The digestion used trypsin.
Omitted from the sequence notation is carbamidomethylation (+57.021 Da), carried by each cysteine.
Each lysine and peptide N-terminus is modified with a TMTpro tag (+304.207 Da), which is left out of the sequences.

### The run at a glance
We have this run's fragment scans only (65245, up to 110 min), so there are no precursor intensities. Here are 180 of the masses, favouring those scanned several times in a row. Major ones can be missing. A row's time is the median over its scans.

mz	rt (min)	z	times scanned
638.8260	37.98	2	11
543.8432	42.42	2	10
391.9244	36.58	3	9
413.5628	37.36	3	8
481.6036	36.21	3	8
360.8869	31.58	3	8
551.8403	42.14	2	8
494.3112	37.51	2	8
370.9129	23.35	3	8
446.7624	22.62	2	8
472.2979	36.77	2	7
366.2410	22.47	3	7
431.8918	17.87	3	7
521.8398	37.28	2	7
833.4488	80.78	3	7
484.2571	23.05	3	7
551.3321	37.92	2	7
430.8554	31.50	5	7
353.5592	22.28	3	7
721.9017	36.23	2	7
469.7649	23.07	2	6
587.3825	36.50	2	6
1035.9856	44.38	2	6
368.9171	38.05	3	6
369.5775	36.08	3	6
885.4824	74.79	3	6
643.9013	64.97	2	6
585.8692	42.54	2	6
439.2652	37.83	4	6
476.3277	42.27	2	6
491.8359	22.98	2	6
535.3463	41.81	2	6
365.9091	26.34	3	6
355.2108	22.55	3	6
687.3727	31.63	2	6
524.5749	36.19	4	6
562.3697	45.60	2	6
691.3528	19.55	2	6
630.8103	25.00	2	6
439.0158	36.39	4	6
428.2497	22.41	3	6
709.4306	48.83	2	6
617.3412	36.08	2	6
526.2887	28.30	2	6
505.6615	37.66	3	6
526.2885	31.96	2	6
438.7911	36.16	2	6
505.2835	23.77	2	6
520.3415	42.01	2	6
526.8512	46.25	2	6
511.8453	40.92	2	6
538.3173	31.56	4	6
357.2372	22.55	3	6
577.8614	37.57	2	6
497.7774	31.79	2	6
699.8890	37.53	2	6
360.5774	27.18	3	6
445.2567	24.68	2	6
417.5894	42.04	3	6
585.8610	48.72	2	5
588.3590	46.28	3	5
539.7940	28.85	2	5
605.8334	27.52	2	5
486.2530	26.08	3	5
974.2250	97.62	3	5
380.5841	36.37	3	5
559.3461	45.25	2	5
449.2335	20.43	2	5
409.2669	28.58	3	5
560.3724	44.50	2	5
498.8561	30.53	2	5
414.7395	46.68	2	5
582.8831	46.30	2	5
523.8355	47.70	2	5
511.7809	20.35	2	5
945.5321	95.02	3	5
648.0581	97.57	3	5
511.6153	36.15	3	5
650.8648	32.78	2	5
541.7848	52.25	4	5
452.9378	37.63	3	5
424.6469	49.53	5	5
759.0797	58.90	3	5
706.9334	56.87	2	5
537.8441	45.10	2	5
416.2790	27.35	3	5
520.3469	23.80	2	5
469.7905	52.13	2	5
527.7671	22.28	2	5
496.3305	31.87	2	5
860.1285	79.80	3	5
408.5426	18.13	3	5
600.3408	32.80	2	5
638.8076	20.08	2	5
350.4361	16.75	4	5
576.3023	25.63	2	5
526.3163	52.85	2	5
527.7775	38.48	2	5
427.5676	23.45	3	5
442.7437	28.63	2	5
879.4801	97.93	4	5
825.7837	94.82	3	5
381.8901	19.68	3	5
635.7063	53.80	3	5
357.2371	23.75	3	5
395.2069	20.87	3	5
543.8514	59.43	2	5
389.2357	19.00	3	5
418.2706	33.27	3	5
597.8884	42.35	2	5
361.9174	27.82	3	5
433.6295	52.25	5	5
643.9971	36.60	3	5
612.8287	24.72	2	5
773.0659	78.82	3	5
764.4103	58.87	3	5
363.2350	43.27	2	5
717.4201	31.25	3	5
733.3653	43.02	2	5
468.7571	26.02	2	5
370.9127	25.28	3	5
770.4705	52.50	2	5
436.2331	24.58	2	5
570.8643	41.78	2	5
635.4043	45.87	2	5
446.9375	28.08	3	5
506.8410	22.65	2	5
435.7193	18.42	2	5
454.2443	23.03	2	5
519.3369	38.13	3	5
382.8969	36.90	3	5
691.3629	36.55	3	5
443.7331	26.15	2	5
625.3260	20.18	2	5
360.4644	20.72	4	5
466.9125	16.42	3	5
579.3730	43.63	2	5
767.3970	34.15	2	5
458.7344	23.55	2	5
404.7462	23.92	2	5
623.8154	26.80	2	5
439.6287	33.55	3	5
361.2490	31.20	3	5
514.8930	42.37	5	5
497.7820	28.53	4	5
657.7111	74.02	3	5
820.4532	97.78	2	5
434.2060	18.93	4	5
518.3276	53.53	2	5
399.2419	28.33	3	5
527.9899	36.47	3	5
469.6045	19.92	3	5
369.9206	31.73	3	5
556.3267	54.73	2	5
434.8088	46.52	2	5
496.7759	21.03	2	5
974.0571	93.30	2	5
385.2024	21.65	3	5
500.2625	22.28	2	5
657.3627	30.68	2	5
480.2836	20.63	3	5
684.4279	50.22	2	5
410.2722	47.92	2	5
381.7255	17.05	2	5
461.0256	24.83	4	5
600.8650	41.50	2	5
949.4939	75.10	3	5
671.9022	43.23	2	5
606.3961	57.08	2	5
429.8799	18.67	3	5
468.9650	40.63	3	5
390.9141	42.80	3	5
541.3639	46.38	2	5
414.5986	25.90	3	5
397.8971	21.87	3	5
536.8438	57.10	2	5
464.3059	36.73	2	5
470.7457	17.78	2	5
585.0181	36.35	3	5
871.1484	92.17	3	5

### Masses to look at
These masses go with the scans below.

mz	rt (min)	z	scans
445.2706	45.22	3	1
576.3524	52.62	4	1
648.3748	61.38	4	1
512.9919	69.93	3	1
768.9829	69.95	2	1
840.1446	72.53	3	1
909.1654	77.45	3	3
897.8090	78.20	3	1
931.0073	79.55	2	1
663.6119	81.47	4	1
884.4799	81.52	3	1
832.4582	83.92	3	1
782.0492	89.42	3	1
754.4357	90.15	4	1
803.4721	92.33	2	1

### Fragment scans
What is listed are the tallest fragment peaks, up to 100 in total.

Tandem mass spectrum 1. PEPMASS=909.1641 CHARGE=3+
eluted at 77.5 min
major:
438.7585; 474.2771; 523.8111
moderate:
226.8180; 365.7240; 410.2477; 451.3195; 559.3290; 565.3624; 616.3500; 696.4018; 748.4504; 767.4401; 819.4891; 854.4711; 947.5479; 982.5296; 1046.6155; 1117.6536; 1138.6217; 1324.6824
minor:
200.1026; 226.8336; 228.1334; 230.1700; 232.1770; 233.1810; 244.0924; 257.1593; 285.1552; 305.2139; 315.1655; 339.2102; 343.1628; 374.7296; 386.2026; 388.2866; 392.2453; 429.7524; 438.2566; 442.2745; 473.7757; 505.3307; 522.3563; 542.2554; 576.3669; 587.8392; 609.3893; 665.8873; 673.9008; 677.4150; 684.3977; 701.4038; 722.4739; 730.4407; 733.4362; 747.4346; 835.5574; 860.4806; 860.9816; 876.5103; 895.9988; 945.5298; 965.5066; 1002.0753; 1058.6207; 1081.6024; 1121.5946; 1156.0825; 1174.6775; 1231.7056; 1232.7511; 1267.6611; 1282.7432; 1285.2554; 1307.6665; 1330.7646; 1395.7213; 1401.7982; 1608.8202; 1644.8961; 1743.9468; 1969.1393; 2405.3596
ID: SLATAAGAVAGGVAGQ[Deamidated]GVQSAMNK
Confidence: 99%
Other candidates: none in contention
Annotation:
* 200.1026 = AAG internal
* 228.1334 = VQ internal
* 244.0924 = GQ[Deamidated]G internal
* 285.1552 = GVQ internal
* 305.2139 = intact tag
* 315.1655 = VQS internal
* 343.1628 = GQ[Deamidated]GV internal
* 386.2026 = VQSA internal
* 392.2453 = b1
* 451.3195 = y1
* 505.3307 = b2
* 565.3624 = y2
* 576.3669 = b3
* 677.4150 = b4
* 696.4018 = y3
* 730.4407 = b5-18
* 748.4504 = b5
* 767.4401 = y4
* 819.4891 = b6
* 854.4711 = y5
* 876.5103 = b7
* 947.5479 = b8
* 965.5066 = y6-17
* 982.5296 = y6
* 1046.6155 = b9
* 1081.6024 = y7
* 1117.6536 = b10
* 1121.5946 = y8-17
* 1138.6217 = y8
* 1174.6775 = b11
* 1231.7056 = b12
* 1267.6611 = y9
* 1307.6665 = y10-17
* 1324.6824 = y10
* 1330.7646 = b13
* 1395.7213 = y11
* 1401.7982 = b14
* 1608.8202 = y14
* 1644.8961 = b17
* 1743.9468 = b18

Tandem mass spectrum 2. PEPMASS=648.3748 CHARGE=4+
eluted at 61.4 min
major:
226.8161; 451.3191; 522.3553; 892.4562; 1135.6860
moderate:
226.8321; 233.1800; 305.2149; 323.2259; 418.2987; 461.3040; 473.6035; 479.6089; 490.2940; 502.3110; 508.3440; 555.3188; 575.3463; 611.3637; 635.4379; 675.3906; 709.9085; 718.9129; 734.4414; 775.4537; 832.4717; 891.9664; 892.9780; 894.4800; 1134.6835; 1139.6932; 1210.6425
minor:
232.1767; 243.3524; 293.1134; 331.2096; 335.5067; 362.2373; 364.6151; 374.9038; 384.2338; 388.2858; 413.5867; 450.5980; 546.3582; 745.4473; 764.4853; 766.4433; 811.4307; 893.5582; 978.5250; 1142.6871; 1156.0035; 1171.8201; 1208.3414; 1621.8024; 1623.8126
ID: KHQ[Deamidated]FAQSLNYEIAK
Confidence: 95%
Other candidates: none in contention
Annotation:
* 305.2149 = intact tag
* 384.2338 = b4^3
* 450.5980 = b6^3
* 451.3191 = y1
* 479.6089 = b7^3
* 502.3110 = b3^2
* 522.3553 = y2
* 555.3188 = b9^3
* 611.3637 = b5^2
* 635.4379 = y3
* 675.3906 = b6^2
* 709.9085 = b7-18^2
* 718.9129 = b7^2
* 764.4853 = y4
* 766.4433 = b8-18^2
* 775.4537 = b8^2
* 832.4717 = b9^2
* 978.5250 = b11^2

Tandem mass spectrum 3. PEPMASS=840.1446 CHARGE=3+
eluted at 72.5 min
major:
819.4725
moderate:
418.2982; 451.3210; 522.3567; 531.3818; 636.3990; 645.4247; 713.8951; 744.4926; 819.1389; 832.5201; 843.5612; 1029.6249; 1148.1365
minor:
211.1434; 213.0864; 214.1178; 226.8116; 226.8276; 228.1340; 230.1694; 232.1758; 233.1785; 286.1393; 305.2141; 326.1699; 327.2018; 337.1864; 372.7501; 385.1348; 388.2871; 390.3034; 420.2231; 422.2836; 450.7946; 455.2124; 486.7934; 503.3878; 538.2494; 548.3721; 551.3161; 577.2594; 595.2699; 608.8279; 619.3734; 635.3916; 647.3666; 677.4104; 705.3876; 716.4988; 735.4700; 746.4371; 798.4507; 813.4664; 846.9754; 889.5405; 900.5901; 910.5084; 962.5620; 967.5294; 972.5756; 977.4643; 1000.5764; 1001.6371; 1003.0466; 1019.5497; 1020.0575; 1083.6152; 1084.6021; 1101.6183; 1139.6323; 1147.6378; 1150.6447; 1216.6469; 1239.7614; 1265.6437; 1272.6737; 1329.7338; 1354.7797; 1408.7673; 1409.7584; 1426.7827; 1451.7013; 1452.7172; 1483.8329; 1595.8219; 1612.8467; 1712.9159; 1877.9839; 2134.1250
ID: IINVIGEPIDEMGPVNAK with an M+1 precursor
Confidence: 99%
Other candidates: none in contention
Annotation:
* 305.2141 = intact tag
* 326.1699 = PID internal
* 327.2018 = INV internal
* 390.3034 = a1
* 418.2982 = b1
* 451.3210 = y1
* 455.2124 = EPID internal
* 503.3878 = a2
* 522.3567 = y2
* 531.3818 = b2
* 619.3734 = y3-17
* 636.3990 = y3
* 645.4247 = b3
* 716.4988 = a4
* 735.4700 = y4
* 744.4926 = b4
* 832.5201 = y5
* 889.5405 = y6

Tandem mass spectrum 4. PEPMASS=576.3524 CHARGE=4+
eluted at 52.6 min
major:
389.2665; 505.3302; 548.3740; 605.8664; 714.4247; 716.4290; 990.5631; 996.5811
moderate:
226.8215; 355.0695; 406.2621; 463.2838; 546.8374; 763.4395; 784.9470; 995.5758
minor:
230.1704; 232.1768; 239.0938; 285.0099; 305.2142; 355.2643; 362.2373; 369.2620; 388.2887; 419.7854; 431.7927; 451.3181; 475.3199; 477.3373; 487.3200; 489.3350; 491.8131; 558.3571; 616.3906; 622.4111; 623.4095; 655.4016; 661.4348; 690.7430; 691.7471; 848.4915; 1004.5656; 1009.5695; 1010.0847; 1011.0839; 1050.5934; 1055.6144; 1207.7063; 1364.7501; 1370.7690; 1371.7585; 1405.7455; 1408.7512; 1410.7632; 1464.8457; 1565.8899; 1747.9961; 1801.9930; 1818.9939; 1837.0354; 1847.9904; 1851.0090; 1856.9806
ID: KTSGIDVTDVAKR
Confidence: 99%
Other candidates: none in contention
Annotation:
* 226.8215 = y3^3
* 305.2142 = intact tag
* 369.2620 = b1^2
* 389.2665 = y4^2
* 419.7854 = b2^2
* 491.8131 = b4^2
* 546.8374 = y7^2
* 605.8664 = b6^2
* 655.4016 = b7^2
* 661.4348 = y3-17
* 763.4395 = b9^2
* 848.4915 = b11^2
* 1207.7063 = y8
* 1464.8457 = y11
* 1565.8899 = y12

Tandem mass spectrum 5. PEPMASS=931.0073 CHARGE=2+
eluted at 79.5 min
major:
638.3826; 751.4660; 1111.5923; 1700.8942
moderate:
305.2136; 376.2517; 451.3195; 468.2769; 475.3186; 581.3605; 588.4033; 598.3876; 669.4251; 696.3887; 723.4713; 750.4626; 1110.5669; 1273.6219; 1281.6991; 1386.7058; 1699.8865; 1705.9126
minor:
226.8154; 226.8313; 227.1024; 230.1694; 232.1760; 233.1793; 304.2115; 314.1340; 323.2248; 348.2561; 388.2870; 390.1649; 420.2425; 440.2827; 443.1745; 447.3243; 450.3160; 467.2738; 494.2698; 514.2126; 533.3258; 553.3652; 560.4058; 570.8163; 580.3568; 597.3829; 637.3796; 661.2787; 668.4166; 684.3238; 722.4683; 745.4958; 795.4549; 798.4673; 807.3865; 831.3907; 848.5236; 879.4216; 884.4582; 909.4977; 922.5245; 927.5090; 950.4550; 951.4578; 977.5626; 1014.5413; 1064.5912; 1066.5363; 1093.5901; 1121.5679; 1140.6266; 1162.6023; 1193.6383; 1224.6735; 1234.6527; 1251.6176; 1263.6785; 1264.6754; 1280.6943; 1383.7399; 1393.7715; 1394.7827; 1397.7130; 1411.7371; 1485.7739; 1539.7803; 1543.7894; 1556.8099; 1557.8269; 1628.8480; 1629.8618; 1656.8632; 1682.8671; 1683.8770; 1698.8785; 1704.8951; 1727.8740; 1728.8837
ID: AVLYPEYVQTFAR
Confidence: 90%
Other candidates: none in contention
Annotation:
* 305.2136 = intact tag
* 348.2561 = a1
* 376.2517 = b1
* 390.1649 = YPE internal
* 447.3243 = a2
* 475.3186 = b2
* 494.2698 = y4
* 560.4058 = a3
* 588.4033 = b3
* 723.4713 = a4
* 751.4660 = b4
* 848.5236 = b5
* 884.4582 = y7
* 977.5626 = b6
* 1110.5669 = y9
* 1140.6266 = b7
* 1273.6219 = y10
* 1386.7058 = y11
* 1485.7739 = y12
Probably mixed in: YLGLPSEEAFK [z=2] - y1 451.3195, b2 581.3605, y2 598.3876, b3 638.3826, y3 669.4251, y4 798.4673, y5 927.5090, y6 1014.5413, b7 1064.5912, y7 1111.5923, b8 1193.6383, y8 1224.6735, b9 1264.6754, y9 1281.6991, y10 1394.7827, b10 1411.7371

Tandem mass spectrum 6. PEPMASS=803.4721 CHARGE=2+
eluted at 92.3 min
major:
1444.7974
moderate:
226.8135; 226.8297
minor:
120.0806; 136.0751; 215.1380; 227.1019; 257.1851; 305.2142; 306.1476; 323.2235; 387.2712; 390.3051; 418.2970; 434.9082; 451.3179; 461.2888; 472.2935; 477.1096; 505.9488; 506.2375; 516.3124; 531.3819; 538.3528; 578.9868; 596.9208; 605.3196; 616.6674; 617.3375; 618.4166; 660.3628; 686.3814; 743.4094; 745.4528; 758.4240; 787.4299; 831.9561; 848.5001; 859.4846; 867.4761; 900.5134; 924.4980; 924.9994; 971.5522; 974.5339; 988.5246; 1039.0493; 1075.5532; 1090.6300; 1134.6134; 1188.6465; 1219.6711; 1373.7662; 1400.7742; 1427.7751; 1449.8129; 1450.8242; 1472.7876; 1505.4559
ID: LLSETLEEVLR
Confidence: 99%
Other candidates: none in contention
Annotation:
* 305.2142 = intact tag
* 387.2712 = y3
* 390.3051 = a1
* 418.2970 = b1
* 516.3124 = y4
* 531.3819 = b2
* 618.4166 = b3
* 848.5001 = b5
* 859.4846 = y7
* 988.5246 = y8
* 1075.5532 = y9
* 1090.6300 = b7
* 1188.6465 = y10
* 1219.6711 = b8

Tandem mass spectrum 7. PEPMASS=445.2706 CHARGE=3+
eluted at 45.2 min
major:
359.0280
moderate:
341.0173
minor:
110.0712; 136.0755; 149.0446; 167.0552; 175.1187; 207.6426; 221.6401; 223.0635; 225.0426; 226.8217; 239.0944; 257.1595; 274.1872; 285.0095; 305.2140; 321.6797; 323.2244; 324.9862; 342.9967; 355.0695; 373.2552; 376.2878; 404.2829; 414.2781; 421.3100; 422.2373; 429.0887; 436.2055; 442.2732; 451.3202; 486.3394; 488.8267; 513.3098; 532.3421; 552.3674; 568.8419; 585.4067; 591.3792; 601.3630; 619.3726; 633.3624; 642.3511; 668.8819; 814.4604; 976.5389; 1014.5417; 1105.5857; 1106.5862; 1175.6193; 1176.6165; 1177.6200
ID: no confident match

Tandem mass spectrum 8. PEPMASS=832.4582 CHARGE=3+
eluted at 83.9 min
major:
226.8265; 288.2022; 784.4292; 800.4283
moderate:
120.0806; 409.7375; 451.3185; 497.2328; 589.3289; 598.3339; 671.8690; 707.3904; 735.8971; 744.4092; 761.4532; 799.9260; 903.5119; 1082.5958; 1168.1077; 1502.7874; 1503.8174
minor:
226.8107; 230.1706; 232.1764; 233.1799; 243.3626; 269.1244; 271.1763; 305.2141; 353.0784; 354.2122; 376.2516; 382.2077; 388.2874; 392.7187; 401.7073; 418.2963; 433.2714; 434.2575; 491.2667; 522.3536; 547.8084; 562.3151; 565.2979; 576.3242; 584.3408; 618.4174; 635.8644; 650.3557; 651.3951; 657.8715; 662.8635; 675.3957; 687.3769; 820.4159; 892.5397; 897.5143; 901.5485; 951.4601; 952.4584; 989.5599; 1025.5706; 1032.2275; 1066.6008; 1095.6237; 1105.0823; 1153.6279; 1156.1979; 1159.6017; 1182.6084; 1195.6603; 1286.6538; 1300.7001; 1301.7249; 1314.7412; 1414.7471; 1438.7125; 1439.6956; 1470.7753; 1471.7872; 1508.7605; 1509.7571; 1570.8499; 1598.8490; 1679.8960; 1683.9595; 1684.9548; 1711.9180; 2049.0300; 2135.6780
ID: IREDYLTFAGQLPGNLDIR
Confidence: 99%
Other candidates: none in contention
Annotation:
* 120.0806 = imm F
* 269.1244 = PGN internal
* 271.1763 = y2-17
* 288.2022 = y2
* 305.2141 = intact tag
* 382.2077 = LPGN internal
* 392.7187 = y7^2
* 409.7375 = b4^2
* 418.2963 = b1
* 491.2667 = b5^2
* 497.2328 = PGNLD internal
* 547.8084 = b6^2
* 589.3289 = b7-18^2
* 598.3339 = b7^2
* 662.8635 = b8-18^2
* 671.8690 = b8^2
* 687.3769 = y6
* 707.3904 = b9^2
* 735.8971 = b10^2
* 784.4292 = y7
* 799.9260 = b11^2
* 800.4283 = b11^2+i
* 897.5143 = y8
* 1025.5706 = y9
* 1082.5958 = y10
* 1153.6279 = y11
* 1195.6603 = b7
* 1300.7001 = y12
* 1470.7753 = b10
* 1471.7872 = b10+i
* 1570.8499 = a11
* 1598.8490 = b11
* 1711.9180 = b12
Probably mixed in: EMPSAMFVVDLPKEHIAVAEAK [z=4] - y1 451.3185, y2 522.3536, b2 565.2979, y3 651.3951, b5 820.4159, y6 892.5397, b6 951.4601

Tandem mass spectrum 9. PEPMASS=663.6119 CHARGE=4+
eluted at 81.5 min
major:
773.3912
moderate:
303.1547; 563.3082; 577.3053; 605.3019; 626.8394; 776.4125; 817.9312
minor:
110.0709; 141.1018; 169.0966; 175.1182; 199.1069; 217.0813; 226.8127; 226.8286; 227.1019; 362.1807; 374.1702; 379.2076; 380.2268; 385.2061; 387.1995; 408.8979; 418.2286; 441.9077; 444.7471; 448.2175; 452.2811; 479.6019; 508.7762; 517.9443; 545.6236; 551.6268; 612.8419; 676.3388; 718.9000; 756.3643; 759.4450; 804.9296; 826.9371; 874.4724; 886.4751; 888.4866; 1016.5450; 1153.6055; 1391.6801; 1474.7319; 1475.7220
ID: FIGHEQHVALDTLLPAPEFGR
Confidence: 99%
Other candidates: none in contention
Annotation:
* 110.0709 = imm H
* 141.1018 = PA-28 internal
* 169.0966 = PA internal
* 175.1182 = y1
* 199.1069 = PE-28 internal
* 217.0813 = DT internal
* 227.1019 = PE internal
* 303.1547 = y5^2
* 362.1807 = y3-17
* 374.1702 = PEF internal
* 379.2076 = y3
* 380.2268 = b4^2
* 385.2061 = b7^3
* 387.1995 = y7^2
* 418.2286 = b8^3
* 441.9077 = b9^3
* 444.7471 = b5^2
* 452.2811 = b1
* 479.6019 = b10^3
* 508.7762 = b6^2
* 517.9443 = b11^3
* 551.6268 = b12^3
* 577.3053 = b7^2
* 605.3019 = y5
* 626.8394 = b8^2
* 676.3388 = y6
* 718.9000 = b10^2
* 756.3643 = y7-17
* 759.4450 = b4
* 773.3912 = y7
* 776.4125 = b11^2
* 817.9312 = b12-18^2
* 826.9371 = b12^2
* 874.4724 = b13-18^2
* 886.4751 = y8
* 888.4866 = b5
* 1016.5450 = b6
* 1153.6055 = b7

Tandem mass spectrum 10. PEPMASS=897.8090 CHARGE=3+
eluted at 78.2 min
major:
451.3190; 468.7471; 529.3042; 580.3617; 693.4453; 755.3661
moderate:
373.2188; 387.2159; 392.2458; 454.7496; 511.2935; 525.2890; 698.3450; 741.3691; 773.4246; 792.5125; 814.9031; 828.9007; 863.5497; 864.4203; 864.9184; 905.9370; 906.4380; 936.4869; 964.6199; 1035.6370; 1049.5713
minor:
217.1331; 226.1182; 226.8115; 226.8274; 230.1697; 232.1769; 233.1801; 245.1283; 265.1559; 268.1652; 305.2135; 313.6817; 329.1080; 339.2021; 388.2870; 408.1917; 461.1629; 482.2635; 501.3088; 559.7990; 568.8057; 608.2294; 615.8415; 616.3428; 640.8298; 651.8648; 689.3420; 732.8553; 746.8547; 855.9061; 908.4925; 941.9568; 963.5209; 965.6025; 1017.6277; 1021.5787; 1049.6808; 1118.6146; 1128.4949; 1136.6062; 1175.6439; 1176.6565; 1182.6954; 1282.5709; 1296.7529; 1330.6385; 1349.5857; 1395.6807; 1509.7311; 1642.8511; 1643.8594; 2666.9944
ID: SHPFYISGSDNFATAVIEK
Confidence: 90%
Other candidates: none in contention
Annotation:
* 217.1331 = PF-28 internal
* 245.1283 = PF internal
* 265.1559 = b2^2
* 305.2135 = intact tag
* 313.6817 = b3^2
* 387.2159 = b4^2
* 392.2458 = b1
* 408.1917 = PFY internal
* 451.3190 = y1
* 468.7471 = b5^2
* 501.3088 = a2
* 511.2935 = b2-18
* 525.2890 = b6^2
* 529.3042 = b2
* 559.7990 = b7-18^2
* 568.8057 = b7^2
* 580.3617 = y2
* 640.8298 = b9^2
* 689.3420 = b10-18^2
* 693.4453 = y3
* 698.3450 = b10^2
* 746.8547 = b11-17^2
* 755.3661 = b11^2
* 773.4246 = b4
* 792.5125 = y4
* 828.9007 = b12^2
* 855.9061 = b13-17^2
* 863.5497 = y5
* 864.4203 = b13^2
* 864.9184 = b13^2+i
* 905.9370 = b14-18^2
* 906.4380 = b14-17^2
* 908.4925 = a5
* 936.4869 = b5
* 941.9568 = b15-17^2
* 1017.6277 = y7-18
* 1021.5787 = a6
* 1035.6370 = y7
* 1049.5713 = b6
* 1136.6062 = b7
* 1182.6954 = y8
* 1296.7529 = y9
* 1395.6807 = b10
* 1509.7311 = b11
* 1642.8511 = y13
* 1643.8594 = y13+i

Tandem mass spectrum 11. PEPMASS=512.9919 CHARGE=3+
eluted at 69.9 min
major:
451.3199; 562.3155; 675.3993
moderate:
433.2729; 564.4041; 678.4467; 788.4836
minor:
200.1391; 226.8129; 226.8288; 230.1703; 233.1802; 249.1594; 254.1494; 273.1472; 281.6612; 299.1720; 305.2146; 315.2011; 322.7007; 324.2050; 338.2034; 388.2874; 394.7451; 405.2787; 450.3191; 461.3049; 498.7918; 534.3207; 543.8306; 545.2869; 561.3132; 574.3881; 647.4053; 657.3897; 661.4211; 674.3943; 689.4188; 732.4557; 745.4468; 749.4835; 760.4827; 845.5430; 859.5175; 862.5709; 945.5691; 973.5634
ID: QELLANIK
Confidence: 99%
Other candidates: none in contention
Annotation:
* 299.1720 = LAN internal
* 305.2146 = intact tag
* 405.2787 = a1
* 433.2729 = b1
* 451.3199 = y1
* 534.3207 = a2
* 545.2869 = b2-17
* 562.3155 = b2
* 564.4041 = y2
* 647.4053 = a3
* 657.3897 = b3-18
* 661.4211 = y3-17
* 675.3993 = b3
* 678.4467 = y3
* 732.4557 = y4-17
* 749.4835 = y4
* 788.4836 = b4
* 845.5430 = y5-17
* 859.5175 = b5
* 862.5709 = y5
* 945.5691 = a6
* 973.5634 = b6

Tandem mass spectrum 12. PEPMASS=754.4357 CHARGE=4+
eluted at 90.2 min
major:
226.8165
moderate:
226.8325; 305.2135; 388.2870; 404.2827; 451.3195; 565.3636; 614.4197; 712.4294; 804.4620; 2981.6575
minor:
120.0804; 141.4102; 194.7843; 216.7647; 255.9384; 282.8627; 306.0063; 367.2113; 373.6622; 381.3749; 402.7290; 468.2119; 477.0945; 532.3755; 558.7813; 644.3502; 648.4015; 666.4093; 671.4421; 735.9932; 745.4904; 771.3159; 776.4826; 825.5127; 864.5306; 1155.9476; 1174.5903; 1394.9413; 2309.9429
ID: VPIGGSDDELEELKVLFNK
Confidence: 99%
Other candidates: none in contention
Annotation:
* 120.0804 = imm F
* 305.2135 = intact tag
* 404.2827 = b1
* 451.3195 = y1
* 565.3636 = y2
* 614.4197 = b3
* 671.4421 = b4
* 712.4294 = y3
* 825.5127 = y4
* 864.5306 = y9^2
* 1174.5903 = b9

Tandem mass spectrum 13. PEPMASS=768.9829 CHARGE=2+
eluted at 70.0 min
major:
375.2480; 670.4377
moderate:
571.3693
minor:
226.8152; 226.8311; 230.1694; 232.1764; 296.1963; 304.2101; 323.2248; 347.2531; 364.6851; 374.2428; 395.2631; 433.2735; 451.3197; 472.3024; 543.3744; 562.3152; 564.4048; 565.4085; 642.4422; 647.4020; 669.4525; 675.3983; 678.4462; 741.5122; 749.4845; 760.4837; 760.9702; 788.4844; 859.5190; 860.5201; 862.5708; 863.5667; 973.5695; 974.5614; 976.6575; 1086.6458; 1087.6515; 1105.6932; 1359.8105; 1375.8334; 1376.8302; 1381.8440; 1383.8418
Same neutral mass as scan 11, in a different charge state and at about the same time. The peaks in common include that scan's b4, b5, b6, y1, y2, y3, y4 and y5.
ID: QELLANIK
Confidence: 99%
Other candidates: none in contention
Annotation:
* 375.2480 = y4^2
* 433.2735 = b1
* 451.3197 = y1
* 562.3152 = b2
* 564.4048 = y2
* 647.4020 = a3
* 675.3983 = b3
* 678.4462 = y3
* 749.4845 = y4
* 760.4837 = a4
* 788.4844 = b4
* 859.5190 = b5
* 862.5708 = y5
* 973.5695 = b6
* 1086.6458 = b7

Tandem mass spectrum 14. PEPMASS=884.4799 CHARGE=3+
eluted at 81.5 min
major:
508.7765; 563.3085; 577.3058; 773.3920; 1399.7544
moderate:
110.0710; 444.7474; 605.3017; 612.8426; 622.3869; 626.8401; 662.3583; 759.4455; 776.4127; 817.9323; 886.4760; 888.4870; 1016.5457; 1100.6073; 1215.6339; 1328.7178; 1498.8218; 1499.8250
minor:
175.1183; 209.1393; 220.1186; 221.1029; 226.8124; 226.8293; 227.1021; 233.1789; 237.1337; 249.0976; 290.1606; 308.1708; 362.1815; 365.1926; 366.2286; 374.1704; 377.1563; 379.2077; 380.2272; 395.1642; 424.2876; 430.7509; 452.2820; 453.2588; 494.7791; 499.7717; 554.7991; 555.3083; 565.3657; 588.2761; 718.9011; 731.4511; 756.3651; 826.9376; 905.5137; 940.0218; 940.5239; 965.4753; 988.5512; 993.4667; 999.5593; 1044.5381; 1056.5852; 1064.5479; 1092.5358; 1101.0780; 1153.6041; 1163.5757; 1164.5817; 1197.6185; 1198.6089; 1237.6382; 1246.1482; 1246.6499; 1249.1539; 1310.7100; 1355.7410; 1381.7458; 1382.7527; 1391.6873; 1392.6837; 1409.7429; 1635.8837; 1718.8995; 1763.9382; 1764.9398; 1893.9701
The same neutral mass as scan 9, at another charge and at about the same time. Recurring here: scan 9's b10^2, b11^2, b12^2, y1, y3, y5, y7 and y8.
ID: FIGHEQHVALDTLLPAPEFGR
Confidence: 99%
Other candidates: none in contention
Annotation:
* 110.0710 = imm H
* 175.1183 = y1
* 209.1393 = HV-28 internal
* 227.1021 = PE internal
* 237.1337 = HV internal
* 308.1708 = IGH internal
* 362.1815 = y3-17
* 365.1926 = QHV internal
* 374.1704 = PEF internal
* 377.1563 = HEQ-18 internal
* 379.2077 = y3
* 380.2272 = b4^2
* 395.1642 = HEQ internal
* 424.2876 = a1
* 444.7474 = b5^2
* 452.2820 = b1
* 499.7717 = b6-18^2
* 508.7765 = b6^2
* 565.3657 = b2
* 577.3058 = b7^2
* 588.2761 = y5-17
* 605.3017 = y5
* 622.3869 = b3
* 626.8401 = b8^2
* 662.3583 = b9^2
* 718.9011 = b10^2
* 731.4511 = a4
* 756.3651 = y7-17
* 759.4455 = b4
* 773.3920 = y7
* 776.4127 = b11^2
* 817.9323 = b12-18^2
* 826.9376 = b12^2
* 886.4760 = y8
* 888.4870 = b5
* 940.0218 = b14^2
* 940.5239 = b14^2+i
* 988.5512 = b15^2
* 999.5593 = y9
* 1016.5457 = b6
* 1100.6073 = y10
* 1153.6041 = b7
* 1197.6185 = y11-18
* 1198.6089 = y11-17
* 1215.6339 = y11
* 1310.7100 = y12-18
* 1328.7178 = y12
* 1381.7458 = y13-18
* 1382.7527 = y13-18+i
* 1399.7544 = y13
* 1498.8218 = y14
* 1499.8250 = y14+i
* 1635.8837 = y15
* 1763.9382 = y16
* 1764.9398 = y16+i

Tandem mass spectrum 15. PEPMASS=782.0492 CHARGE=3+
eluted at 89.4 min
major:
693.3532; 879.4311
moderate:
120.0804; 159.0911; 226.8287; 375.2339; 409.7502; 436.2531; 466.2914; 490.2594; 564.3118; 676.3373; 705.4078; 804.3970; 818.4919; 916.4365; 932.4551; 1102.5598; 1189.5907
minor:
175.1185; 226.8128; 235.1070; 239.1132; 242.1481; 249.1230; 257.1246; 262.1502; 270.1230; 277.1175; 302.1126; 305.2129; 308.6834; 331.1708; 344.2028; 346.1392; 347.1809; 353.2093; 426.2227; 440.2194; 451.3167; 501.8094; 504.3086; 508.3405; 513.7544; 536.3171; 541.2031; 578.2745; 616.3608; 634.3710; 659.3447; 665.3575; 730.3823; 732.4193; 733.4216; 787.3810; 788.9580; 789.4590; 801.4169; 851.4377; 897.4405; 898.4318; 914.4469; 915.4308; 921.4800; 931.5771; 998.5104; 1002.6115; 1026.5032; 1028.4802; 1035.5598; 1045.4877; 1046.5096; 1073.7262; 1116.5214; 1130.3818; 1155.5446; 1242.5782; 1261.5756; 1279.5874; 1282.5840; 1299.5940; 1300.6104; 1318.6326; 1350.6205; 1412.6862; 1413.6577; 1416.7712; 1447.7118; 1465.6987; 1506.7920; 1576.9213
ID: MQEWFESGLQQWDISR
Confidence: 99%
Other candidates: none in contention
Annotation:
* 120.0804 = imm F
* 159.0911 = imm W
* 175.1185 = y1
* 242.1481 = LQ internal
* 249.1230 = FE-28 internal
* 257.1246 = QQ internal
* 262.1502 = y2
* 277.1175 = FE internal
* 302.1126 = WD internal
* 305.2129 = intact tag
* 375.2339 = y3
* 436.2531 = b1
* 490.2594 = y4
* 536.3171 = a2
* 564.3118 = b2
* 665.3575 = a3
* 676.3373 = y5
* 693.3532 = b3
* 804.3970 = y6
* 851.4377 = a4
* 879.4311 = b4
* 914.4469 = y7-18
* 915.4308 = y7-17
* 932.4551 = y7
* 998.5104 = a5
* 1026.5032 = b5
* 1102.5598 = y9
* 1155.5446 = b6
* 1189.5907 = y10
* 1242.5782 = b7
* 1299.5940 = b8
* 1318.6326 = y11
* 1412.6862 = b9
* 1465.6987 = y12

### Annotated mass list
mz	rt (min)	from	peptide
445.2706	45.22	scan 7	not assigned
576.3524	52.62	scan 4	KTSGIDVTDVAKR
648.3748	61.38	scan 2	KHQ[Deamidated]FAQSLNYEIAK
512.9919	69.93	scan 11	QELLANIK
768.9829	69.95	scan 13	QELLANIK
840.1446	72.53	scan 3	IINVIGEPIDEMGPVNAK with an M+1 precursor
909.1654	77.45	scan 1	SLATAAGAVAGGVAGQ[Deamidated]GVQSAMNK
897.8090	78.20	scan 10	SHPFYISGSDNFATAVIEK
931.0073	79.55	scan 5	AVLYPEYVQTFAR
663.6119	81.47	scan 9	FIGHEQHVALDTLLPAPEFGR
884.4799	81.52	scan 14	FIGHEQHVALDTLLPAPEFGR
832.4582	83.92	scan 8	IREDYLTFAGQLPGNLDIR
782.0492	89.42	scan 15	MQEWFESGLQQWDISR
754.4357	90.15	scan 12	VPIGGSDDELEELKVLFNK
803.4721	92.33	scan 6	LLSETLEEVLR